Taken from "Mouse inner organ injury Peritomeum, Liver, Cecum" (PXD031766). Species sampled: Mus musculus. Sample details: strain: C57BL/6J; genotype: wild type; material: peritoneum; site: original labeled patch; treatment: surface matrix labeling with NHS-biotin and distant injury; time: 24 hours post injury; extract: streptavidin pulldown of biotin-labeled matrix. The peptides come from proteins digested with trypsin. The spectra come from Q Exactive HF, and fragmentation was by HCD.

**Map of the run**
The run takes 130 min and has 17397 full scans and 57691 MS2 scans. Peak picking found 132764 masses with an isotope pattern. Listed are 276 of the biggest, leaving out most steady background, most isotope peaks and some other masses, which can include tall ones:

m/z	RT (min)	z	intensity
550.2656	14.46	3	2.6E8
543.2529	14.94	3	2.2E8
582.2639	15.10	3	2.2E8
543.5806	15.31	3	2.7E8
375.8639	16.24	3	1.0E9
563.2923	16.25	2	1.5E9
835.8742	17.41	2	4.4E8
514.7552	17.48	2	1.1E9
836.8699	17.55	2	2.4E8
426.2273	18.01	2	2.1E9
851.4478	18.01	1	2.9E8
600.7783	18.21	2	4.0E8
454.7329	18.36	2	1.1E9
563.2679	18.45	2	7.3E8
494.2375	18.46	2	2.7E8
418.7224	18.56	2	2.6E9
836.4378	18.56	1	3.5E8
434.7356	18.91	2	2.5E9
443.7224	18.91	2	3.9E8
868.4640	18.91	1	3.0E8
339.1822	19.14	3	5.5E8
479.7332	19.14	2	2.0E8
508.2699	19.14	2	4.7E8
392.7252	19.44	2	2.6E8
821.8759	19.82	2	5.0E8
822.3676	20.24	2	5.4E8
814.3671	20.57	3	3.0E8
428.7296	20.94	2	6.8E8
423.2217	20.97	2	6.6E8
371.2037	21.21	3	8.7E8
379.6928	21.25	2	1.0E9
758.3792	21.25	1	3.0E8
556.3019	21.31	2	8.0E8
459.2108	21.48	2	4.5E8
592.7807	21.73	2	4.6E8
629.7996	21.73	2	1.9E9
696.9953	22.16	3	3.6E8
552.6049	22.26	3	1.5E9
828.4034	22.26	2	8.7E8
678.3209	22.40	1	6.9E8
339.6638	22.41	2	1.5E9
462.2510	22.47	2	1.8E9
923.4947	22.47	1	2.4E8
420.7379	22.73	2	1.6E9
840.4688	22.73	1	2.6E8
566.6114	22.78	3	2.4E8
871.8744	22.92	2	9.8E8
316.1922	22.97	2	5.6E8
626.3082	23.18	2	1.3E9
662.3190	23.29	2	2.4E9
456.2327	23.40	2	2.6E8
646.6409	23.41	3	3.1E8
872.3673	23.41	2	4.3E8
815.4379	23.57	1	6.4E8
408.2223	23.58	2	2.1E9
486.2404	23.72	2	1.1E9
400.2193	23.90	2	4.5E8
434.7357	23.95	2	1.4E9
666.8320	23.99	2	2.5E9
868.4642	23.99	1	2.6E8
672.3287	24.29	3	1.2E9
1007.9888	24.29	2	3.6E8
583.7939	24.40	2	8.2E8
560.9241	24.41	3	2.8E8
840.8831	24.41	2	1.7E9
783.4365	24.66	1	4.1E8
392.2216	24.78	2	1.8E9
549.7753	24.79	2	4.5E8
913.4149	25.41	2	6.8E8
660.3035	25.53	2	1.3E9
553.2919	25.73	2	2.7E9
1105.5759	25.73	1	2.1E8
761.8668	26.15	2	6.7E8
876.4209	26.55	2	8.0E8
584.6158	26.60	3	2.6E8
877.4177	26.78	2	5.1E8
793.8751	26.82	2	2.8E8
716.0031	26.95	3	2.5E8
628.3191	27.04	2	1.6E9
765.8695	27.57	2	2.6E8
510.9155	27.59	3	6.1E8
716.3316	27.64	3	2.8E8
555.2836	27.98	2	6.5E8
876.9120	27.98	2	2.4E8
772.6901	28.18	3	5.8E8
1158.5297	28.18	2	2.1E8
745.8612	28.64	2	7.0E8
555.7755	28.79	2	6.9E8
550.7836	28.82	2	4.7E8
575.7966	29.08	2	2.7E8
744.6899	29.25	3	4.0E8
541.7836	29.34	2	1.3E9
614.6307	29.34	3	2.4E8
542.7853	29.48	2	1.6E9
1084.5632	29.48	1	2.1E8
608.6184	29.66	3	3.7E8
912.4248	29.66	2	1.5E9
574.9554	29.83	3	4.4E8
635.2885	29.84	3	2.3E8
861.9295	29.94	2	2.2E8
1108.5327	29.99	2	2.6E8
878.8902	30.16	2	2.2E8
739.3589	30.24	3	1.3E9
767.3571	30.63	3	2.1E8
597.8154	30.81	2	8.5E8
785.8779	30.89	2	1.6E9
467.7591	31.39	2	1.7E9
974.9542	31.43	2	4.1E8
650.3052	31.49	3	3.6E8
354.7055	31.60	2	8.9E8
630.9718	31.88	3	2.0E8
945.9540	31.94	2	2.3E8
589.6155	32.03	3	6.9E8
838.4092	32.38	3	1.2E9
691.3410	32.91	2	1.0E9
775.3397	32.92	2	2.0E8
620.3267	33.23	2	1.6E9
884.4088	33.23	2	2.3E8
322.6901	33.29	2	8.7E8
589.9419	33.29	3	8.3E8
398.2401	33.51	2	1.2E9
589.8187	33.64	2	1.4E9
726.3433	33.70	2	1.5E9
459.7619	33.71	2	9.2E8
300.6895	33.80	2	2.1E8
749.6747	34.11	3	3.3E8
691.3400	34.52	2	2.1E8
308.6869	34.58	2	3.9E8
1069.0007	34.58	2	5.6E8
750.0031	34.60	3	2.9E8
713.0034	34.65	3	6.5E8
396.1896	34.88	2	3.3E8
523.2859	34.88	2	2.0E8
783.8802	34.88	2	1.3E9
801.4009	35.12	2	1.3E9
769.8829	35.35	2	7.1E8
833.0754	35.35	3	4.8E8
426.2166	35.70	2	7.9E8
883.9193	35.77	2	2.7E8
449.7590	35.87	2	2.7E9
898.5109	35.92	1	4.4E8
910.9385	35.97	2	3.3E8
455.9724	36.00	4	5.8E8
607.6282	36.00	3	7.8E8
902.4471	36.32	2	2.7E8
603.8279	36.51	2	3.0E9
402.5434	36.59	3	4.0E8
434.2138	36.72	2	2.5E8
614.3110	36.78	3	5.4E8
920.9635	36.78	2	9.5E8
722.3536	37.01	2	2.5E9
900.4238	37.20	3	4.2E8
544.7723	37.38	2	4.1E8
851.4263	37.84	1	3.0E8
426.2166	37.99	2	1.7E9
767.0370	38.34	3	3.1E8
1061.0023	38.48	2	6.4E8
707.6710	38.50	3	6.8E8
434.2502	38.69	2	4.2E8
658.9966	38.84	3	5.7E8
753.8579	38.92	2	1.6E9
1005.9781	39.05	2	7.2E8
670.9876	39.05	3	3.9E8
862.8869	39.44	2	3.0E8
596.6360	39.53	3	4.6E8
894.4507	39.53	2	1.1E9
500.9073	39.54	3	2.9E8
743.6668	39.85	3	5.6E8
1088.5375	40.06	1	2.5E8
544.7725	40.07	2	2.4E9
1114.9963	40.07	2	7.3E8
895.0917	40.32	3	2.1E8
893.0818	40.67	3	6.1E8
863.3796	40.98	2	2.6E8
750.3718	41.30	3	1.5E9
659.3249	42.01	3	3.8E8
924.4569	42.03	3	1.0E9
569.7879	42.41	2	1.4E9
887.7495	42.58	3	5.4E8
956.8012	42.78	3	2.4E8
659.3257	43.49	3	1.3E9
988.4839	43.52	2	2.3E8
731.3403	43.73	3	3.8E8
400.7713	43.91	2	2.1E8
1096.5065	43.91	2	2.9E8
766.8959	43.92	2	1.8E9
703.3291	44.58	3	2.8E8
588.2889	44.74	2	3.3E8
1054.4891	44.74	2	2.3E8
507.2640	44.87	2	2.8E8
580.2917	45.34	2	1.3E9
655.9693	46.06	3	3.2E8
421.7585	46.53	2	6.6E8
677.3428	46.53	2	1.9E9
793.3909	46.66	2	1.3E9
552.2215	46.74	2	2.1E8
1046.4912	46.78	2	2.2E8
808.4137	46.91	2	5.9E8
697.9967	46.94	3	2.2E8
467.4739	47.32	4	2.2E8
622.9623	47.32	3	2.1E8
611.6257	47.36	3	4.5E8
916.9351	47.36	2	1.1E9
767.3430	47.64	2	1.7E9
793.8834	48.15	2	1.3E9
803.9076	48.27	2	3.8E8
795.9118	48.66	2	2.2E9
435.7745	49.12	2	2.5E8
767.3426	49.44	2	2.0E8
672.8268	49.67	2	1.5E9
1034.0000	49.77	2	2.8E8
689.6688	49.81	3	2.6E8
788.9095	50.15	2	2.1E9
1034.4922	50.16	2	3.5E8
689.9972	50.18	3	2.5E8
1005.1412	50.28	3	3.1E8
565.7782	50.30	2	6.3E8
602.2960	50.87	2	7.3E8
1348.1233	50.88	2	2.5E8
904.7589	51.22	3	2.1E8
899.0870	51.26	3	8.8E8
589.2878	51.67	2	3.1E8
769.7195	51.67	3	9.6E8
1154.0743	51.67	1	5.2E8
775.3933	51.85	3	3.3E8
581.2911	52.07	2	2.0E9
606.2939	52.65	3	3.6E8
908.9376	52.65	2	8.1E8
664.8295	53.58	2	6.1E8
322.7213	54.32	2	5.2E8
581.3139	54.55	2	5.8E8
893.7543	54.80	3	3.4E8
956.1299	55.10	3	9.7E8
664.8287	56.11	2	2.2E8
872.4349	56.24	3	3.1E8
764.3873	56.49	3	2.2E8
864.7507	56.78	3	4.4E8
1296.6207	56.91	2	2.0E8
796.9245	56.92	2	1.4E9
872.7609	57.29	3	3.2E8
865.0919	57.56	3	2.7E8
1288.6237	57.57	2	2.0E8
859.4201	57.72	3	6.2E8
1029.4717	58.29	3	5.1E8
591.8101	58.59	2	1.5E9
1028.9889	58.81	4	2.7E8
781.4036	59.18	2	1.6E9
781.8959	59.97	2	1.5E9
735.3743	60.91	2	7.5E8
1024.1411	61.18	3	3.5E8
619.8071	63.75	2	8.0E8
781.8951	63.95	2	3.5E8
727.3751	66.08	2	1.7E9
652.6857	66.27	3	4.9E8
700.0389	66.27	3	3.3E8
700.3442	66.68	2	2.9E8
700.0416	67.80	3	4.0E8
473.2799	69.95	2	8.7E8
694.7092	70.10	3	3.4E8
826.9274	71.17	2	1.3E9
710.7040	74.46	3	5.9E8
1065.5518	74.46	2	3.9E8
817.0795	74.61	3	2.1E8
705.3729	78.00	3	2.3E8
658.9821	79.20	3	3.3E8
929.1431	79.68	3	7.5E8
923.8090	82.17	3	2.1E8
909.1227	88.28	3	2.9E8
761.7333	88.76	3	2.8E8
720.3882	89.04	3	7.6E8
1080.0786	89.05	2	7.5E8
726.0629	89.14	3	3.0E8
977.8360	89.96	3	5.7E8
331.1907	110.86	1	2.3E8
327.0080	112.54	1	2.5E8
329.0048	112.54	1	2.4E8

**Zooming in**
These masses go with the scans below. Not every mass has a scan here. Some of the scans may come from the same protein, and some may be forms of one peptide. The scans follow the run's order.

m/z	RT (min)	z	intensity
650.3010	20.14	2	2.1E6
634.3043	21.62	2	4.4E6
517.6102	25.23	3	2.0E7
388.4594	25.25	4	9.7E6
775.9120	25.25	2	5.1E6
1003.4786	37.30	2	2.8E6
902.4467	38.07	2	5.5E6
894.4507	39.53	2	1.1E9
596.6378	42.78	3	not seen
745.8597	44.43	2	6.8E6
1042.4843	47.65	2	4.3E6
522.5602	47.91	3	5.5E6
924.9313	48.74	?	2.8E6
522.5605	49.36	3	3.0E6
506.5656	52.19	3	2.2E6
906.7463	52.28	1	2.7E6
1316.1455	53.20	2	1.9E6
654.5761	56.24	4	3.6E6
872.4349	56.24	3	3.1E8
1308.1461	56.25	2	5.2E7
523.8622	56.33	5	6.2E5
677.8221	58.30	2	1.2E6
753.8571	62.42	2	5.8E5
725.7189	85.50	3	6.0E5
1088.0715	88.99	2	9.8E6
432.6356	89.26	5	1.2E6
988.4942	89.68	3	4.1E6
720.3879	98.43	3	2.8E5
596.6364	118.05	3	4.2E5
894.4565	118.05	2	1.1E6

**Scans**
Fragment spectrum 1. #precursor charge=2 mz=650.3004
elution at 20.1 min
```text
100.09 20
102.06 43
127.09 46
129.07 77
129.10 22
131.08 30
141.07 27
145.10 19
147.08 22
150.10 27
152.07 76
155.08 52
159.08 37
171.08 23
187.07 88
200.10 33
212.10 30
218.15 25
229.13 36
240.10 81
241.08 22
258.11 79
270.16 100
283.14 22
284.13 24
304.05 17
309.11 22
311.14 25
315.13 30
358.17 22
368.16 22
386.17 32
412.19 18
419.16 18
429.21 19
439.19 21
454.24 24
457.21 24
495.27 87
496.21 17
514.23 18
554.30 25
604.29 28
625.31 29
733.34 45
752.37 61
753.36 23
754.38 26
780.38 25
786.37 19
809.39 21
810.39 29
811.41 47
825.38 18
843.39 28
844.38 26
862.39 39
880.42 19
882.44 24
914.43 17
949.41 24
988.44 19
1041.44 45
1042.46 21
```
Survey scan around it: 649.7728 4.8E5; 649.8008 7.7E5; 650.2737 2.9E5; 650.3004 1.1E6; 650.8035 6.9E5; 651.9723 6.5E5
First choice: GEAGAAGP[Oxidation]SGP[Oxidation]AGP[Oxidation]R
Certainty: 35%
From: Collagen alpha-2(I) chain (Col1a2, Q01149), if the peptide is right
Peaks accounted for: E immonium = 102.06; a2 = 159.08; b2 = 187.07; int(AGA) = 200.10; b3-H2O = 240.10; b3 = 258.11; y2-H2O = 270.16; b4 = 315.13; a5 = 358.17; b5-H2O = 368.16; b5 = 386.17; a6 = 429.21; b6-H2O = 439.19; b6 = 457.21; b7-H2O = 496.21; b7 = 514.23; y8 = 786.37; y9 = 843.39; y10 = 914.43

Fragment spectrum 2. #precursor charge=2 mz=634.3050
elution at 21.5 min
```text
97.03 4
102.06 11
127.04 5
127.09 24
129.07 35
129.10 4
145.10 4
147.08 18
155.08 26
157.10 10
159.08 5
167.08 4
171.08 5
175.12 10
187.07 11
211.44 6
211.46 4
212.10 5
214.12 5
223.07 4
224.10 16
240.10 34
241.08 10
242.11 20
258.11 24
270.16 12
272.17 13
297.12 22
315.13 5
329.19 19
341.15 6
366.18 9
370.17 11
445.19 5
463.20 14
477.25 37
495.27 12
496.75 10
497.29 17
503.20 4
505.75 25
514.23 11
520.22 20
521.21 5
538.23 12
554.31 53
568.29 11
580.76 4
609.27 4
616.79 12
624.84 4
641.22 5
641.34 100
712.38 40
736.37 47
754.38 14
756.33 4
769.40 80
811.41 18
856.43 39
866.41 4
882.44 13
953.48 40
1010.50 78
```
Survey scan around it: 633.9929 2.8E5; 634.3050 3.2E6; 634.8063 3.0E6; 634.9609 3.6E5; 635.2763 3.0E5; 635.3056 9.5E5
First choice: GEAGAAGP[Oxidation]SGPAGPR
Certainty: 90%
From: Collagen alpha-2(I) chain (Col1a2, Q01149)
Peaks accounted for: E immonium = 102.06; int(GP-CO) = 127.09; int(AG) = 129.07; int(GP) = 155.08; a2 = 159.08; int(GP[Oxidation]) = 171.08; y1 = 175.12; b2 = 187.07; b3-H2O = 240.10; int(AGP[Oxidation]) = 242.11; b3 = 258.11; y2 = 272.17; b4-H2O = 297.12; b4 = 315.13; y3 = 329.19; y11++ = 477.25; y12-H2O++ = 496.75; y5 = 497.29; y12++ = 505.75; b7 = 514.23; y6 = 554.31; b8-H2O = 609.27; y7 = 641.34; y8-H2O = 736.37; y8 = 754.38; y9 = 811.41; y10 = 882.44; y11 = 953.48; y12 = 1010.50

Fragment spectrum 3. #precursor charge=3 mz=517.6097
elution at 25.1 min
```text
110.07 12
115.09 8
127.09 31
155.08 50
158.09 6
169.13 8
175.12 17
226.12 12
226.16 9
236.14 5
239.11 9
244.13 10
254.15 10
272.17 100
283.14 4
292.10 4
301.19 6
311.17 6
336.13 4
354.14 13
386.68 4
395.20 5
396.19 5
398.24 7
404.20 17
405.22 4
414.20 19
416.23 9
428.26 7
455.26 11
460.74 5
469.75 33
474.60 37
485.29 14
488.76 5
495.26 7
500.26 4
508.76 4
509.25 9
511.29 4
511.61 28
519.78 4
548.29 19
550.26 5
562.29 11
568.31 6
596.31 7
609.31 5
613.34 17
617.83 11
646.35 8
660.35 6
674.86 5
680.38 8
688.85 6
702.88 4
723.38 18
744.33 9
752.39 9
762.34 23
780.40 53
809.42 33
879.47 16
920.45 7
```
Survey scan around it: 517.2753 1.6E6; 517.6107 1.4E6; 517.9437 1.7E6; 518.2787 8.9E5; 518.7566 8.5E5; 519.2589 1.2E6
First choice: EGIRGPRGDQGPVGR
Certainty: 99%
From: Collagen alpha-2(I) chain (Col1a2, Q01149)
Peaks accounted for: y1-NH3 = 158.09; y1 = 175.12; int(GPV) = 254.15; int(QGP) = 283.14; int(GPVG) = 311.17; y4 = 428.26; b9-H2O++ = 460.74; b9++ = 469.75; y14+++ = 474.60; y5 = 485.29; parent-H2O+++ = 511.61; y10++ = 519.78; y11++ = 548.29; b11++ = 562.29; y6-NH3 = 596.31; y6 = 613.34; y12-NH3++ = 617.83; b13++ = 660.35; b14++ = 688.85; y14-NH3++ = 702.88

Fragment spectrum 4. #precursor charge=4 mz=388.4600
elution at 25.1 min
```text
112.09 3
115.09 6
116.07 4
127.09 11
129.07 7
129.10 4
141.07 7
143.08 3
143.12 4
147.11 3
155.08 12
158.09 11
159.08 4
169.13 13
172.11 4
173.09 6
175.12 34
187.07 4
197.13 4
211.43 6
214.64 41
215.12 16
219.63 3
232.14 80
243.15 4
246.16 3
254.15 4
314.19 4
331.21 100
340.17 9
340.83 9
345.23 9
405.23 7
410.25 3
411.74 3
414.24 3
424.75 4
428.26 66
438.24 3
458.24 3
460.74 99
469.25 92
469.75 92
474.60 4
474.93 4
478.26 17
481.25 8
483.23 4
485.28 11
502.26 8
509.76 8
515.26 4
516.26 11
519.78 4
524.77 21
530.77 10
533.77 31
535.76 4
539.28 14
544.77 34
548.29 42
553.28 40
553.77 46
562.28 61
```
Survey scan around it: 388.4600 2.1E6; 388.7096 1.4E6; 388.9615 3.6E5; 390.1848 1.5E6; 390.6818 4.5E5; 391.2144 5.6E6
Same neutral mass as scan 3, at another charge and at about the same time. The peaks in common include scan 3's b9++, b11++, y1, y4, y5, y10++, y11++ and y14+++.
First choice: EGIRGPRGDQGPVGR
Certainty: 99%
From: Collagen alpha-2(I) chain (Col1a2, Q01149)
Peaks accounted for: R-NH3 immonium = 112.09; int(GP-CO) = 127.09; int(GP) = 155.08; y1-NH3 = 158.09; a2 = 159.08; int(PV-CO) = 169.13; y1 = 175.12; b2 = 187.07; int(PV) = 197.13; y4++ = 214.64; y2-NH3 = 215.12; b4-H2O++ = 219.63; y2 = 232.14; y5++ = 243.15; int(GPV) = 254.15; y3-NH3 = 314.19; y3 = 331.21; y4-H2O = 410.25; y4 = 428.26; b9-H2O++ = 460.74; b9++ = 469.75; y14+++ = 474.60; y14+++ iso1 = 474.93; y5 = 485.28; y10++ = 519.78; b10-H2O++ = 524.77; b10++ = 533.77; y11-H2O++ = 539.28; y11++ = 548.29; b11-H2O++ = 553.28; b11-NH3++ = 553.77; b11++ = 562.28

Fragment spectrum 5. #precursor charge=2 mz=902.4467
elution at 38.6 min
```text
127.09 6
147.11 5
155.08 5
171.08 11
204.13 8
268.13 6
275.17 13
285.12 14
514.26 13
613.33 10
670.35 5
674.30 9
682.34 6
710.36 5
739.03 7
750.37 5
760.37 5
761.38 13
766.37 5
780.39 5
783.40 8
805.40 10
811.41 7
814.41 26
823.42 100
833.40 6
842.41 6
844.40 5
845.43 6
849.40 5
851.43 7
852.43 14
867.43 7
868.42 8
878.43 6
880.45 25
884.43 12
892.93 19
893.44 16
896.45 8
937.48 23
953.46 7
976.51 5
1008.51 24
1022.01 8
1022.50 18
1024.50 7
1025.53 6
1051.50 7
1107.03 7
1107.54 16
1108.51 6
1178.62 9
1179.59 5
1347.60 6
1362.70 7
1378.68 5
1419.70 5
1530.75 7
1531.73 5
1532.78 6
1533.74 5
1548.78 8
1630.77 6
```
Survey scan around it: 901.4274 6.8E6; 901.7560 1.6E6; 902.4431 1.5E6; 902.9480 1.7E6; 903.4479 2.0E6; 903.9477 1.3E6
First choice: TGP[Oxidation]P[Oxidation]GPSGIAGPP[Oxidation]GPP[Oxidation]GAAGK
Certainty: 65%
From: Collagen alpha-2(I) chain (Col1a2, Q01149), if the peptide is right
Peaks accounted for: int(GP-CO) = 127.09; y1 = 147.11; int(GP) = 155.08; int(GP[Oxidation]) = 171.08; y2 = 204.13; int(P[Oxidation]GP) = 268.13; y3 = 275.17; y7 = 613.33; y8 = 670.35; y17++ = 710.36; y9 = 783.40; y19-H2O++ = 814.41; y19++ = 823.42; b10-H2O = 849.40; b10 = 867.43; b10 iso1 = 868.42; y10 = 880.45; parent-H2O++ = 893.44; y11 = 937.48; y12 = 1008.51; y14 = 1178.62; y16 = 1362.70; y18 = 1532.78

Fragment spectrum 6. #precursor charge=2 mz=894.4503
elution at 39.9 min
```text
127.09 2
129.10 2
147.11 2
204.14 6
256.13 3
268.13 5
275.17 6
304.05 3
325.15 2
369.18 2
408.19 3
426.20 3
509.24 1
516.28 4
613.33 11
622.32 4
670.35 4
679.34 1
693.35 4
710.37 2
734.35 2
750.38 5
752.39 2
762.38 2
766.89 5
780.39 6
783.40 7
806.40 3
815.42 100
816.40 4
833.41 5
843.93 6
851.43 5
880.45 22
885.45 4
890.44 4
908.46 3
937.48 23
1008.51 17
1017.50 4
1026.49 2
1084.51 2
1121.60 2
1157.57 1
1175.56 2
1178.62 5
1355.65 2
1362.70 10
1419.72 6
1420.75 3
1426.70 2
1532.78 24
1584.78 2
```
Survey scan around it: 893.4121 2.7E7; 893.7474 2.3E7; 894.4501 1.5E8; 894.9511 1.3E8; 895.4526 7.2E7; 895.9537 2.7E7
First choice: TGPP[Oxidation]GPSGIAGPP[Oxidation]GPP[Oxidation]GAAGK
Certainty: 75%
From: Collagen alpha-2(I) chain (Col1a2, Q01149), if the peptide is right
Peaks accounted for: y1-H2O = 129.10; y1 = 147.11; y2 = 204.14; b3 = 256.13; int(GPP[Oxidation]) = 268.13; y3 = 275.17; int(GPP[Oxidation]G) = 325.15; b4 = 369.18; b5-H2O = 408.19; b5 = 426.20; y6 = 516.28; y7 = 613.33; y8 = 670.35; y17++ = 710.37; b9-H2O = 762.38; y18++ = 766.89; b9 = 780.39; y9 = 783.40; y19-H2O++ = 806.40; y19++ = 815.42; b10-H2O = 833.41; y20++ = 843.93; b10 = 851.43; y10 = 880.45; parent-H2O++ = 885.45; b11-H2O = 890.44; b11 = 908.46; y11 = 937.48; y12 = 1008.51; y13 = 1121.60; b14-H2O = 1157.57; b14 = 1175.56; y14 = 1178.62; y16 = 1362.70; y17 = 1419.72; y18 = 1532.78; b19 = 1584.78

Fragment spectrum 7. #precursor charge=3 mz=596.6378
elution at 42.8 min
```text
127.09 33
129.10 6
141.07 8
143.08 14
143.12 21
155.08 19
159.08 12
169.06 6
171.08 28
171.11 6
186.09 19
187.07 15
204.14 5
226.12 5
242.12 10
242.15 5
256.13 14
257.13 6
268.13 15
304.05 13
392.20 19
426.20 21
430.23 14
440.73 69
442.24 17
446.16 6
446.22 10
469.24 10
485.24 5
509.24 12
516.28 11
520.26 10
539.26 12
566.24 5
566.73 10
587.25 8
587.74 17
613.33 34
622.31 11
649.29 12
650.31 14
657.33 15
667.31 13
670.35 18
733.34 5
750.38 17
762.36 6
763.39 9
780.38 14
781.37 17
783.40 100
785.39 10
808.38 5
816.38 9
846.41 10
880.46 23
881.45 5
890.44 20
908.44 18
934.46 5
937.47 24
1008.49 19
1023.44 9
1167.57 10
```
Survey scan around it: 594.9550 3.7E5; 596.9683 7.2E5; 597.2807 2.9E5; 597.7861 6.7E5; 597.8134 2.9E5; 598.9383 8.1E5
First choice: TGPP[Oxidation]GPSGIAGPP[Oxidation]GPP[Oxidation]GAAGK
Certainty: 70%
From: Collagen alpha-2(I) chain (Col1a2, Q01149), if the peptide is right
Peaks accounted for: int(GP-CO) = 127.09; y1-H2O = 129.10; b2-H2O = 141.07; int(AA) = 143.08; int(GI-CO) = 143.12; int(GP) = 155.08; b2 = 159.08; int(P[Oxidation]G) = 171.08; int(GI) = 171.11; y2 = 204.14; int(AGP) = 226.12; int(GPS) = 242.12; int(GIA) = 242.15; b3 = 256.13; int(GAAG) = 257.13; int(GPP[Oxidation]) = 268.13; y9++ = 392.20; b5 = 426.20; y10++ = 440.73; y11++ = 469.24; int(PP[Oxidation]GPSG) = 509.24; y6 = 516.28; y7 = 613.33; b8-H2O = 649.29; b8 = 667.31; y8 = 670.35; b9 = 780.38; y9 = 783.40; y10 = 880.46; b11-H2O = 890.44; b11 = 908.44; y11 = 937.47

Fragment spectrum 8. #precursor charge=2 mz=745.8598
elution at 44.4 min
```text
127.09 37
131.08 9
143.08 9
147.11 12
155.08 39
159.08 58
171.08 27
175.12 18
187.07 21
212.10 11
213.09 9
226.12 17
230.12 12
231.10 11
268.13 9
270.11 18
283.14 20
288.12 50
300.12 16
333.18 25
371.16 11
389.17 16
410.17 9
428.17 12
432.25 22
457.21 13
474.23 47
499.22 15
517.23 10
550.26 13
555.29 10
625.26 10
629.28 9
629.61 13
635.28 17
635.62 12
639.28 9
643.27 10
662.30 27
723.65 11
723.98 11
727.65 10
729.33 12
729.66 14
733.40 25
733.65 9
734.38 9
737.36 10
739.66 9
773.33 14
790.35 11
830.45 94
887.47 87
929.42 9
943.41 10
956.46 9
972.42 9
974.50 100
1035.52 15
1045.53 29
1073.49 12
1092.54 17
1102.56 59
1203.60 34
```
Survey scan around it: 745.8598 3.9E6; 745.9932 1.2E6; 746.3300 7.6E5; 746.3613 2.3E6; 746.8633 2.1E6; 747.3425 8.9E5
First choice: TGETGASGPPGFVGEK
Certainty: 99%
From: Collagen alpha-2(I) chain (Col1a2, Q01149)
Peaks accounted for: int(GP-CO) = 127.09; a2 = 131.08; y1 = 147.11; int(GP) = 155.08; b2 = 159.08; int(GE) = 187.07; int(TGA-H2O) = 212.10; int(ET-H2O) = 213.09; int(TGA) = 230.12; int(ET) = 231.10; b3-H2O = 270.11; b3 = 288.12; y3 = 333.18; b4-H2O = 371.16; b4 = 389.17; b5-H2O = 428.17; y4 = 432.25; b6-H2O = 499.22; b6 = 517.23; int(PPGFVG) = 555.29; b8-H2O = 643.27; y7 = 733.40; parent-NH3++ = 737.36; y8 = 830.45; y9 = 887.47; y10 = 974.50; y11 = 1045.53; y12 = 1102.56; y13 = 1203.60

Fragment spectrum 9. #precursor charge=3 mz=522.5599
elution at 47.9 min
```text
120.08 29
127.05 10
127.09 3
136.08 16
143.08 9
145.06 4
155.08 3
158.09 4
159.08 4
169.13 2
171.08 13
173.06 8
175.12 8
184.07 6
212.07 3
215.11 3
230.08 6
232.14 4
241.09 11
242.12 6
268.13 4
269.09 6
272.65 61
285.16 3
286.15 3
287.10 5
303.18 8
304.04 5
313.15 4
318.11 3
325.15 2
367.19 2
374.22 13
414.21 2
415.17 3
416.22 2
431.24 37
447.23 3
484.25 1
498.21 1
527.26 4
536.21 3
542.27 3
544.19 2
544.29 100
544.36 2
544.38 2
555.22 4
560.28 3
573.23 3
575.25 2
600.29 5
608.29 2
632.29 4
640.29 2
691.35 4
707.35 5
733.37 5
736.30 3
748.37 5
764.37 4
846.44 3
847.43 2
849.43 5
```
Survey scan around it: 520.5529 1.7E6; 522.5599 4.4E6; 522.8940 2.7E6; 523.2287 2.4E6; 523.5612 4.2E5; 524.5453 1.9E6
First choice: GDGGP[Oxidation]P[Oxidation]GM[Oxidation]TGFP[Oxidation]GAAGR
Certainty: 70%
From: Collagen alpha-2(I) chain (Col1a2, Q01149), if the peptide is right
Peaks accounted for: F immonium = 120.08; int(AA) = 143.08; a2 = 145.06; y1-NH3 = 158.09; int(TG) = 159.08; int(GP[Oxidation]) = 171.08; b2 = 173.06; y1 = 175.12; b3-H2O = 212.07; y2-NH3 = 215.11; b3 = 230.08; y2 = 232.14; int(P[Oxidation]GA) = 242.12; b4-H2O = 269.09; y6++ = 272.65; y3-NH3 = 286.15; b4 = 287.10; y3 = 303.18; int(P[Oxidation]GAA) = 313.15; int(P[Oxidation]GM[Oxidation]) = 318.11; y4 = 374.22; y5-NH3 = 414.21; y5 = 431.24; y6-NH3 = 527.26; y6 = 544.29; y13-CH4SO++ = 608.29; y13++ = 640.29; y7 = 691.35; y8 = 748.37; y9 = 849.43

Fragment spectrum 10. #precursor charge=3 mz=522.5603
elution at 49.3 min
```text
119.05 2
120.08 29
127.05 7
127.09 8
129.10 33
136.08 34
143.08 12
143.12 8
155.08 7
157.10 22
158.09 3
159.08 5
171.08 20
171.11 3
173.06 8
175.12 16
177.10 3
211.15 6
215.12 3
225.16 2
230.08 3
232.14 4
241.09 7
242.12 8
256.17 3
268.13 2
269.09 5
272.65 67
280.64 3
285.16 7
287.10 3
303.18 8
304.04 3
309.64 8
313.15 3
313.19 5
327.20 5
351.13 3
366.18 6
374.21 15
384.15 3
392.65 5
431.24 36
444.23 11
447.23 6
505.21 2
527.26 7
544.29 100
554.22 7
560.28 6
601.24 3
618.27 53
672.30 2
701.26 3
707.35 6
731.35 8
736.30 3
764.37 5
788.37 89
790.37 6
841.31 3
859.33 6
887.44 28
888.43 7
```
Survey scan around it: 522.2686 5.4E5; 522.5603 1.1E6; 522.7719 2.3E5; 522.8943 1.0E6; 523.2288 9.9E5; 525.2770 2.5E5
First choice: unidentified

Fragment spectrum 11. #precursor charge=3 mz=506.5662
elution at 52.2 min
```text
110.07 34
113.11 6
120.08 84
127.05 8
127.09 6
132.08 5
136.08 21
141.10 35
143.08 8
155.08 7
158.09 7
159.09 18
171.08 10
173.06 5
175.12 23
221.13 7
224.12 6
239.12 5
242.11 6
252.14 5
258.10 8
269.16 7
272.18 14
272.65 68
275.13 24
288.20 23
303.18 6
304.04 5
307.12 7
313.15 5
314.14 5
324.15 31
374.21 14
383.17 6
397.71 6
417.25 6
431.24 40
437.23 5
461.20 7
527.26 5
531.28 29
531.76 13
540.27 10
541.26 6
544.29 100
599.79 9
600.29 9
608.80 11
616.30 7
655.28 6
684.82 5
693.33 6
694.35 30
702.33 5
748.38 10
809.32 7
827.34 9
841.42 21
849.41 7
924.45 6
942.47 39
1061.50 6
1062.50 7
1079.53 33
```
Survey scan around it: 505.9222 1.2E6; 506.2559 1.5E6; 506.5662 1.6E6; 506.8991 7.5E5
First choice: GDGGPPGMTGFP[Oxidation]GAAGR
Certainty: 75%
From: Collagen alpha-2(I) chain (Col1a2, Q01149), if the peptide is right
Peaks accounted for: F immonium = 120.08; y1-NH3 = 158.09; b2 = 173.06; y1 = 175.12; int(P[Oxidation]GA) = 242.11; int(GPP) = 252.14; y6++ = 272.65; y3 = 303.18; int(P[Oxidation]GAA) = 313.15; y4 = 374.21; int(PPGM) = 383.17; y5 = 431.24; y6-NH3 = 527.26; y6 = 544.29; y13++ = 616.30; y8 = 748.38; b10 = 827.34

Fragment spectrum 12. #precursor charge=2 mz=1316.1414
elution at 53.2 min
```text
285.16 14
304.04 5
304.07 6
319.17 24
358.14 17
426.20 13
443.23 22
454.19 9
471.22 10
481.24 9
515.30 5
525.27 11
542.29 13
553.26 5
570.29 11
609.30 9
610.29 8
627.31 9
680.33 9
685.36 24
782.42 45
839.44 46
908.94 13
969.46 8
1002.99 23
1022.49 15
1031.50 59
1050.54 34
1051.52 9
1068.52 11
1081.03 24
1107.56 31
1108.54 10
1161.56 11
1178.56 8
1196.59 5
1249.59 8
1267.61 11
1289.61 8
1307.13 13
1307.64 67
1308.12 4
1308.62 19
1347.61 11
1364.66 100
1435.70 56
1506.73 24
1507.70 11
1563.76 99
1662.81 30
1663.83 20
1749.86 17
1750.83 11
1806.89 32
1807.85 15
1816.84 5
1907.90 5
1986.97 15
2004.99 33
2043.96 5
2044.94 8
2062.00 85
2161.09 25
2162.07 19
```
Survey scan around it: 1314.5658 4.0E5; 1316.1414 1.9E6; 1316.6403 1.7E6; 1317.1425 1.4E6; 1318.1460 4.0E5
First choice: GENGIVGPTGSVGAAGP[Oxidation]SGPNGPP[Oxidation]GPVGSR
Certainty: 70%
From: Collagen alpha-2(I) chain (Col1a2, Q01149), if the peptide is right
Peaks accounted for: int(NGI) = 285.16; y3 = 319.17; b4 = 358.14; a5 = 443.23; b5-NH3 = 454.19; b5 = 471.22; y5 = 515.30; a6 = 542.29; b6-NH3 = 553.26; b6 = 570.29; b7-H2O = 609.30; b7-NH3 = 610.29; b7 = 627.31; y7 = 685.36; y8 = 782.42; y9 = 839.44; b11 = 969.46; y23++ = 1002.99; y24-H2O++ = 1022.49; y24++ = 1031.50; y11 = 1050.54; b12-NH3 = 1051.52; y25++ = 1081.03; y12 = 1107.56; b13-NH3 = 1108.54; b14 = 1196.59; parent-H2O++ = 1307.13; y14 = 1307.64; y15 = 1364.66; y16 = 1435.70; y17 = 1506.73; b18-NH3 = 1507.70; y18 = 1563.76; y19 = 1662.81; y20 = 1749.86; y21 = 1806.89; y23-H2O = 1986.97; y23 = 2004.99; y24 = 2062.00; y25 = 2161.09

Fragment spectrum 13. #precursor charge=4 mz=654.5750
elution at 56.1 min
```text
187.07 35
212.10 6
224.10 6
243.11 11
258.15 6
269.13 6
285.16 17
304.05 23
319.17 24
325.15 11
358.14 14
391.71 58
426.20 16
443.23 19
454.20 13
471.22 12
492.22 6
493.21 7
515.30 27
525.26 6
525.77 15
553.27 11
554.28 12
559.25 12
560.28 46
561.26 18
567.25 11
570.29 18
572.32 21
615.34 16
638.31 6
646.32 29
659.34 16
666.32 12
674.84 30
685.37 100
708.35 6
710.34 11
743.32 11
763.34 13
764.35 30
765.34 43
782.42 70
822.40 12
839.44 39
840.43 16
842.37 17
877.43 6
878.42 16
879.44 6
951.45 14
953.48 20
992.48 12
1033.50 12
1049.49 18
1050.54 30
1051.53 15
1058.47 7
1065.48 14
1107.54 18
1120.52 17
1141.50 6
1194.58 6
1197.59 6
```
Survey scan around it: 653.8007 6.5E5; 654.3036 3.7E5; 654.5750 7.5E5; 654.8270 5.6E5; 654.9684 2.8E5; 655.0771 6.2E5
First choice: GENGIVGPTGSVGAAGPSGPNGPP[Oxidation]GPVGSR
Certainty: 90%
From: Collagen alpha-2(I) chain (Col1a2, Q01149)
Peaks accounted for: b2 = 187.07; int(PN) = 212.10; y5++ = 258.15; int(GPN) = 269.13; int(NGI) = 285.16; y3 = 319.17; int(GPP[Oxidation]G) = 325.15; b4 = 358.14; y8++ = 391.71; a5 = 443.23; b5-NH3 = 454.20; b5 = 471.22; y5 = 515.30; y11++ = 525.77; b6-NH3 = 553.27; y12++ = 554.28; b6 = 570.29; y6 = 572.32; y14++ = 646.32; y15-NH3++ = 666.32; y15++ = 674.84; y7 = 685.37; y8 = 782.42; y9 = 839.44; b11-H2O = 951.45; y10 = 953.48; y11-NH3 = 1033.50; y11 = 1050.54; y13 = 1194.58

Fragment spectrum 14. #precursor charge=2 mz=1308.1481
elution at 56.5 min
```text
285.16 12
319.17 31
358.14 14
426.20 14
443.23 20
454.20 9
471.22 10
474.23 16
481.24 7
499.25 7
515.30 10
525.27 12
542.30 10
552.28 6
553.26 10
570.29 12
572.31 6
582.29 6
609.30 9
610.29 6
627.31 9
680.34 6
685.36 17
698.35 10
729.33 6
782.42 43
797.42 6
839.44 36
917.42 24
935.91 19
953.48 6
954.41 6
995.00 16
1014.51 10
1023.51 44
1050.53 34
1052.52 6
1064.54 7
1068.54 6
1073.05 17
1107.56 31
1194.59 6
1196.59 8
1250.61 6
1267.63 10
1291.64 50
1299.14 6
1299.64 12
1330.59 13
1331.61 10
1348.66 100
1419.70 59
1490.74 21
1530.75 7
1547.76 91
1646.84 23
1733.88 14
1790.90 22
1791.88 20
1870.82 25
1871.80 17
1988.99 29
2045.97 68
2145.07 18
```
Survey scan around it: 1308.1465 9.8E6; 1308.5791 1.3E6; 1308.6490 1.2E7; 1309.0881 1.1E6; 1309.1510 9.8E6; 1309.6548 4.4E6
The same neutral mass as scan 13, at another charge and at about the same time. The peaks in common include scan 13's y5, y6, y7, y8, y9, y10, y11 and y13.
First choice: GENGIVGPTGSVGAAGPSGPNGPP[Oxidation]GPVGSR
Certainty: 90%
From: Collagen alpha-2(I) chain (Col1a2, Q01149)
Peaks accounted for: int(NGI) = 285.16; y3 = 319.17; b4 = 358.14; a5 = 443.23; b5-NH3 = 454.20; b5 = 471.22; int(PTGSVG) = 499.25; y5 = 515.30; a6 = 542.30; b6-H2O = 552.28; b6-NH3 = 553.26; b6 = 570.29; y6 = 572.31; b7-H2O = 609.30; b7-NH3 = 610.29; b7 = 627.31; y7 = 685.36; y8 = 782.42; y9 = 839.44; y10 = 953.48; y23++ = 995.00; y24-H2O++ = 1014.51; y24++ = 1023.51; y11 = 1050.53; b12 = 1068.54; y25++ = 1073.05; y12 = 1107.56; y13 = 1194.59; b14 = 1196.59; b15-NH3 = 1250.61; b15 = 1267.63; y14 = 1291.64; parent-H2O++ = 1299.14; parent-NH3++ = 1299.64; y15 = 1348.66; y16 = 1419.70; y17 = 1490.74; y18-NH3 = 1530.75; y18 = 1547.76; y19 = 1646.84; y20 = 1733.88; y21 = 1790.90; y23 = 1988.99; y25 = 2145.07

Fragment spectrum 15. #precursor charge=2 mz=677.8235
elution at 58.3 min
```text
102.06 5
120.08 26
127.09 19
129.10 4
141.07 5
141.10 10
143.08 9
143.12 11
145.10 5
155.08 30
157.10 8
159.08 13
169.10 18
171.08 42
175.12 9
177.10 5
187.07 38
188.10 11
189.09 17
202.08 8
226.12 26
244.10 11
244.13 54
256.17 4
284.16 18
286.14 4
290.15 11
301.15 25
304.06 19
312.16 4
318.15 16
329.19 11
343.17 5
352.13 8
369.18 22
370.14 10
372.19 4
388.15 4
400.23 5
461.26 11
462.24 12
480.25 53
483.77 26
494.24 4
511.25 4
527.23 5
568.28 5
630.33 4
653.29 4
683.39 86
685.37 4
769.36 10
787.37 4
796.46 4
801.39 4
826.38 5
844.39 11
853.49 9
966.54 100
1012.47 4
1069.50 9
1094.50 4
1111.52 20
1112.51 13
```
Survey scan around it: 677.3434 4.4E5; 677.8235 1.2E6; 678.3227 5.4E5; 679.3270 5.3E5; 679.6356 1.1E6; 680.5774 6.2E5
First choice: GEVGPAGPNGFAGPAG
Certainty: 99%
From: Collagen alpha-2(I) chain (Col1a2, Q01149)
Peaks accounted for: E immonium = 102.06; F immonium = 120.08; a2 = 159.08; b2 = 187.07; y3-H2O = 226.12; y3 = 244.13; b3 = 286.14; y4 = 301.15; b4 = 343.17; y5 = 372.19; int(PAGPNG) = 494.24; b6 = 511.25; b7 = 568.28; y9 = 787.37; y10 = 844.39; y12 = 1012.47; y13 = 1069.50; b13-NH3 = 1094.50; b13 = 1111.52

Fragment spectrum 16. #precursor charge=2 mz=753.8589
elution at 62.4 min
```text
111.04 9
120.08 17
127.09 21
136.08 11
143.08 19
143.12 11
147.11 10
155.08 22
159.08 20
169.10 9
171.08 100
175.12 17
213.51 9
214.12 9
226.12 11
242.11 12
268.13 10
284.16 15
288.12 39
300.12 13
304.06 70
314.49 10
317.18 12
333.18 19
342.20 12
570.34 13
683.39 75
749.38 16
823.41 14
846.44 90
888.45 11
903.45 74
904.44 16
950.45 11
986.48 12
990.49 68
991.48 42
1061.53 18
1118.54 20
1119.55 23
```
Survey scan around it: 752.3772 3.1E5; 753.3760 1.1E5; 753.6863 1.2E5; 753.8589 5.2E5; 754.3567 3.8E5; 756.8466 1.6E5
Compared with scan 8, the neutral mass is about 16.00 Da heavier. Recurring here: scan 8's b2, b3, y1 and y3. Moved by the same mass: that scan's y7 to 749.38, y8 to 846.44, y9 to 903.45, y10 to 990.49, y11 to 1061.53.
First choice: TGETGASGPP[Oxidation]GFVGEK
Certainty: 70%
From: Collagen alpha-2(I) chain (Col1a2, Q01149), if the peptide is right
Peaks accounted for: F immonium = 120.08; y1 = 147.11; b2 = 159.08; int(SGP) = 242.11; b3 = 288.12; y3 = 333.18; y7 = 749.38; y8 = 846.44; y9 = 903.45; y10 = 990.49; y11 = 1061.53; y12 = 1118.54; y12 iso1 = 1119.55

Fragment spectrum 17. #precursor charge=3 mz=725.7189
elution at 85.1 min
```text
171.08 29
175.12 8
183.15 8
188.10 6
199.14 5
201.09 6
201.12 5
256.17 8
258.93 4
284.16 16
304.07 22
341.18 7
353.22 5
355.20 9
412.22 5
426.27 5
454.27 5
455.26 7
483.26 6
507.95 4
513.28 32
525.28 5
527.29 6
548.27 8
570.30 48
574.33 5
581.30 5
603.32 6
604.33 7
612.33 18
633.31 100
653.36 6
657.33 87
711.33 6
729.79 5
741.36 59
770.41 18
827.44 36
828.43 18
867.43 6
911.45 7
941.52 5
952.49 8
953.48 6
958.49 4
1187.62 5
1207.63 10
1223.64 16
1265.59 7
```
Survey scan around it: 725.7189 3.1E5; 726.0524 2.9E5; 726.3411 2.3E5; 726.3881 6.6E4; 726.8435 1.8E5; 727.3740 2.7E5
First choice: GLP[Oxidation]GIAGALGEP[Oxidation]GP[Oxidation]LGISGPP[Oxidation]GAR
Certainty: 70%
From: Collagen alpha-2(I) chain (Col1a2, Q01149), if the peptide is right
Peaks accounted for: int(P[Oxidation]G) = 171.08; y1 = 175.12; int(IS) = 201.12; a3 = 256.17; b3 = 284.16; b4 = 341.18; int(P[Oxidation]GIA) = 355.20; int(P[Oxidation]GIAG) = 412.22; a5 = 426.27; b5 = 454.27; int(P[Oxidation]GIAGA) = 483.26; y5 = 513.28; y11++ = 527.29; y6 = 570.30; y13-H2O++ = 603.32; y13++ = 612.33; b8 = 653.36; y7 = 657.33; y8 = 770.41; y9 = 827.44; y13 = 1223.64

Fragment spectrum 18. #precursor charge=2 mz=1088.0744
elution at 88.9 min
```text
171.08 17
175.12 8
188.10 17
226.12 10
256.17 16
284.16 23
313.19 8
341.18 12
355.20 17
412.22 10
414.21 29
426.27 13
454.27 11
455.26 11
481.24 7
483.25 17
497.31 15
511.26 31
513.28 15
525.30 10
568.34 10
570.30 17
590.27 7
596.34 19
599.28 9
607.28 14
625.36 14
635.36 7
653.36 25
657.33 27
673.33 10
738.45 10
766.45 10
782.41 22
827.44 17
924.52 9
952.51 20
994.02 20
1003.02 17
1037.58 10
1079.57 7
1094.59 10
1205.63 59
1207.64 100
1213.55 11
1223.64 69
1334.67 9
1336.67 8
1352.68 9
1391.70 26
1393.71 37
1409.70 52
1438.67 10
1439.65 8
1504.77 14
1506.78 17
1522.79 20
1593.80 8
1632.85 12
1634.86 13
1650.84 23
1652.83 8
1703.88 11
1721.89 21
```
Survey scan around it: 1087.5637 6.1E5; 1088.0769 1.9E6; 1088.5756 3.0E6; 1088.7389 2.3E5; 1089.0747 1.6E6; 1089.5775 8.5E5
First choice: no reliable match

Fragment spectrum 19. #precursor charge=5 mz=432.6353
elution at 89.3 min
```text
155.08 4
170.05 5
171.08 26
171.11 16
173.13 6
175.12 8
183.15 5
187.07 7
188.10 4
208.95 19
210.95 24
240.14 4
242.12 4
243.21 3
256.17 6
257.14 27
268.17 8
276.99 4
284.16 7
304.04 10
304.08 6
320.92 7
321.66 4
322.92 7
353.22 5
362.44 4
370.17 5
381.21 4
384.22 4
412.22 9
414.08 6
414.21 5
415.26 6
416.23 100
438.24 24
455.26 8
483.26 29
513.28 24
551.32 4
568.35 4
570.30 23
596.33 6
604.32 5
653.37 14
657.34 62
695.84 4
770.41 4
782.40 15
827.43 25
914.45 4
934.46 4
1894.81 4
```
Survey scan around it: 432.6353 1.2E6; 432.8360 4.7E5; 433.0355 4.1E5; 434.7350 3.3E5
First choice: GLP[Oxidation]GIAGALGEP[Oxidation]GPLGISGPP[Oxidation]GAR
Certainty: 35%
From: Collagen alpha-2(I) chain (Col1a2, Q01149), if the peptide is right
Peaks accounted for: int(GP) = 155.08; int(P[Oxidation]G) = 171.08; b2 = 171.11; y1 = 175.12; int(GE) = 187.07; int(SGP) = 242.12; a3 = 256.17; y5++ = 257.14; int(GPL) = 268.17; b3 = 284.16; int(P[Oxidation]GPL) = 381.21; int(P[Oxidation]GIAG) = 412.22; y4 = 416.23; int(P[Oxidation]GPLG) = 438.24; int(P[Oxidation]GIAGA) = 483.26; y5 = 513.28; int(P[Oxidation]GPLGI) = 551.32; y6 = 570.30; y13++ = 604.32; b8 = 653.37; y7 = 657.34; y8 = 770.41; y9 = 827.43

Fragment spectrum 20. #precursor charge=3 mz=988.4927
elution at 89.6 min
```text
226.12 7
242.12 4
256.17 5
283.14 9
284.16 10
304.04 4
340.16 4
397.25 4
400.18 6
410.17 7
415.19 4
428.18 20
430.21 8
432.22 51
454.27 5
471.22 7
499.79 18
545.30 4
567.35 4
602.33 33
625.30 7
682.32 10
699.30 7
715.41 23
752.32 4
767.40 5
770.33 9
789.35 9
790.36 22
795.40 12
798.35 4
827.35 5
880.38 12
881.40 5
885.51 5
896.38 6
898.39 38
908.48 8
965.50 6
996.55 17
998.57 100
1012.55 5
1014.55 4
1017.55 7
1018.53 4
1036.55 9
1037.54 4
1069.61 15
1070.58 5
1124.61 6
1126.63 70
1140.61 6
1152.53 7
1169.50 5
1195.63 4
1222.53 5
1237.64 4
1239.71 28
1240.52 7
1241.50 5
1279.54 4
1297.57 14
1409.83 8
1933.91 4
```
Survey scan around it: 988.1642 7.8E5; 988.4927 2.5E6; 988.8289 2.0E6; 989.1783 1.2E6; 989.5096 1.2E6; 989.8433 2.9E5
First choice: no reliable match

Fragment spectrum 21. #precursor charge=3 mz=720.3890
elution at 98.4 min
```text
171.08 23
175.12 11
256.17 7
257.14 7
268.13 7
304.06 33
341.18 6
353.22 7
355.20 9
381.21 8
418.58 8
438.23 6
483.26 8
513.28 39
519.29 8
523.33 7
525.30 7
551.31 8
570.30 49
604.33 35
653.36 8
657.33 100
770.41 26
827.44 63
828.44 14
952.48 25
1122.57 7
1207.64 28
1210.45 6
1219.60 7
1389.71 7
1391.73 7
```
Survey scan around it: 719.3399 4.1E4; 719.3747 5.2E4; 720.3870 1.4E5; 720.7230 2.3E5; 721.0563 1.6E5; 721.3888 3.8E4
First choice: GLP[Oxidation]GIAGALGEP[Oxidation]GPLGISGPP[Oxidation]GAR
Certainty: 35%
From: Collagen alpha-2(I) chain (Col1a2, Q01149), if the peptide is right
Peaks accounted for: int(P[Oxidation]G) = 171.08; y1 = 175.12; a3 = 256.17; y5++ = 257.14; int(P[Oxidation]GP) = 268.13; b4 = 341.18; int(P[Oxidation]GPL) = 381.21; int(P[Oxidation]GPLG) = 438.23; int(P[Oxidation]GIAGA) = 483.26; y5 = 513.28; y11++ = 519.29; b6 = 525.30; y6 = 570.30; y13++ = 604.33; b8 = 653.36; y7 = 657.33; y8 = 770.41; y9 = 827.44; b13 = 1122.57; y13 = 1207.64; b16 = 1389.71

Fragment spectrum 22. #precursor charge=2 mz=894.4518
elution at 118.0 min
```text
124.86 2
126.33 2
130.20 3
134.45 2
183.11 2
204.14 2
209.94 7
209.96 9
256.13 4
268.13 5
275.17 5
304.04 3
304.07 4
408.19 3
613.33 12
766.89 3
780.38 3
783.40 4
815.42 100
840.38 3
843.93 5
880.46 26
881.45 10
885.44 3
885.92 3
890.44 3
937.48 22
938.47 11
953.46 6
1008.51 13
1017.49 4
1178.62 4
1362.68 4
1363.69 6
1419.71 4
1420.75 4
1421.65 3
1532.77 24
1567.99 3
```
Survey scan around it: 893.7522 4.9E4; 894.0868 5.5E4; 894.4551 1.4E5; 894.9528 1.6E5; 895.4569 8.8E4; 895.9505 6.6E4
First choice: TGPP[Oxidation]GPSGIAGPP[Oxidation]GPP[Oxidation]GAAGK
Certainty: 70%
From: Collagen alpha-2(I) chain (Col1a2, Q01149), if the peptide is right
Peaks accounted for: y2 = 204.14; b3 = 256.13; int(GPP[Oxidation]) = 268.13; y3 = 275.17; b5-H2O = 408.19; y7 = 613.33; y18++ = 766.89; b9 = 780.38; y9 = 783.40; y19++ = 815.42; y20++ = 843.93; y10 = 880.46; parent-H2O++ = 885.44; b11-H2O = 890.44; y11 = 937.48; y12 = 1008.51; y14 = 1178.62; y17 = 1419.71; y18 = 1532.77

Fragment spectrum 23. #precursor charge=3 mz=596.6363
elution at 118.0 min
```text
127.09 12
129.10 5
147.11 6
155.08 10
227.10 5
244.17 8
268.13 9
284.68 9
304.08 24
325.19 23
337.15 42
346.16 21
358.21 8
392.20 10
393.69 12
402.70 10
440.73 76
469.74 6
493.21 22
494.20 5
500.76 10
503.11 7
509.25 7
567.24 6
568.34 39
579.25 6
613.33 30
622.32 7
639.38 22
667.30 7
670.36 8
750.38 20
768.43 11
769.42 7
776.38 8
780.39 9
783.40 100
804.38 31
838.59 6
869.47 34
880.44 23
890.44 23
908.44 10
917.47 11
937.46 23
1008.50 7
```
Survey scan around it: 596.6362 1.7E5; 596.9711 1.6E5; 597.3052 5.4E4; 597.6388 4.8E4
First choice: TGPP[Oxidation]GPSGIAGPP[Oxidation]GPP[Oxidation]GAAGK
Certainty: 30%
From: Collagen alpha-2(I) chain (Col1a2, Q01149), if the peptide is right
Peaks accounted for: int(GP-CO) = 127.09; y1-H2O = 129.10; y1 = 147.11; int(GP) = 155.08; y9++ = 392.20; y10++ = 440.73; y7 = 613.33; b8 = 667.30; y8 = 670.36; b9 = 780.39; y9 = 783.40; y10 = 880.44; b11-H2O = 890.44; b11 = 908.44; y11 = 937.46; y12 = 1008.50

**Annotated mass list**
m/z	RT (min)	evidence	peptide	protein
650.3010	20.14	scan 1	GEAGAAGP[Oxidation]SGP[Oxidation]AGP[Oxidation]R (only a guess)	Col1a2, if the peptide is right
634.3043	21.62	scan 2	GEAGAAGP[Oxidation]SGPAGPR	Col1a2
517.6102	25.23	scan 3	EGIRGPRGDQGPVGR	Col1a2
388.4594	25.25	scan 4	EGIRGPRGDQGPVGR	Col1a2
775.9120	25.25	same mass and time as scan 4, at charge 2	EGIRGPRGDQGPVGR	Col1a2
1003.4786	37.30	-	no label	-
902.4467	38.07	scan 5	TGP[Oxidation]P[Oxidation]GPSGIAGPP[Oxidation]GPP[Oxidation]GAAGK (uncertain)	Col1a2, if the peptide is right
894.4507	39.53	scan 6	TGPP[Oxidation]GPSGIAGPP[Oxidation]GPP[Oxidation]GAAGK (uncertain)	Col1a2, if the peptide is right
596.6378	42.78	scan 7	TGPP[Oxidation]GPSGIAGPP[Oxidation]GPP[Oxidation]GAAGK (uncertain)	Col1a2, if the peptide is right
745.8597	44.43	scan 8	TGETGASGPPGFVGEK	Col1a2
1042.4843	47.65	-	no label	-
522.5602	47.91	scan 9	GDGGP[Oxidation]P[Oxidation]GM[Oxidation]TGFP[Oxidation]GAAGR (uncertain)	Col1a2, if the peptide is right
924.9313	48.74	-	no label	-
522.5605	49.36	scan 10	no label	-
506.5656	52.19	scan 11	GDGGPPGMTGFP[Oxidation]GAAGR (uncertain)	Col1a2, if the peptide is right
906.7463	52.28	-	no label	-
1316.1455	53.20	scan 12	GENGIVGPTGSVGAAGP[Oxidation]SGPNGPP[Oxidation]GPVGSR (uncertain)	Col1a2, if the peptide is right
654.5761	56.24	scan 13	GENGIVGPTGSVGAAGPSGPNGPP[Oxidation]GPVGSR	Col1a2
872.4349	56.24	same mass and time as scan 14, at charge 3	GENGIVGPTGSVGAAGPSGPNGPP[Oxidation]GPVGSR	Col1a2
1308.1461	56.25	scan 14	GENGIVGPTGSVGAAGPSGPNGPP[Oxidation]GPVGSR	Col1a2
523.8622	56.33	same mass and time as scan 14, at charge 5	GENGIVGPTGSVGAAGPSGPNGPP[Oxidation]GPVGSR	Col1a2
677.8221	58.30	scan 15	GEVGPAGPNGFAGPAG	Col1a2
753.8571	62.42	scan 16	TGETGASGPP[Oxidation]GFVGEK (uncertain)	Col1a2, if the peptide is right
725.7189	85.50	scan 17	GLP[Oxidation]GIAGALGEP[Oxidation]GP[Oxidation]LGISGPP[Oxidation]GAR (uncertain)	Col1a2, if the peptide is right
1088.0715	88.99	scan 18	no label	-
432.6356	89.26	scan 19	GLP[Oxidation]GIAGALGEP[Oxidation]GPLGISGPP[Oxidation]GAR (only a guess)	Col1a2, if the peptide is right
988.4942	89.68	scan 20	no label	-
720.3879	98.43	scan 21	GLP[Oxidation]GIAGALGEP[Oxidation]GPLGISGPP[Oxidation]GAR (only a guess)	Col1a2, if the peptide is right
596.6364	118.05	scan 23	TGPP[Oxidation]GPSGIAGPP[Oxidation]GPP[Oxidation]GAAGK (only a guess)	Col1a2, if the peptide is right
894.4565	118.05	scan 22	TGPP[Oxidation]GPSGIAGPP[Oxidation]GPP[Oxidation]GAAGK (uncertain)	Col1a2, if the peptide is right

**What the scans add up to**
- Scans 2, 3, 4, 8, 13, 14 and 15: 5 peptides of Collagen alpha-2(I) chain (Col1a2, Q01149). These scans cover residues 700-714, 721-736, 754-783 and 822-852 of its 1372 residues. Scans 1, 5, 6, 7, 9, 11, 12, 16, 17, 19, 21, 22 and 23 may belong here too.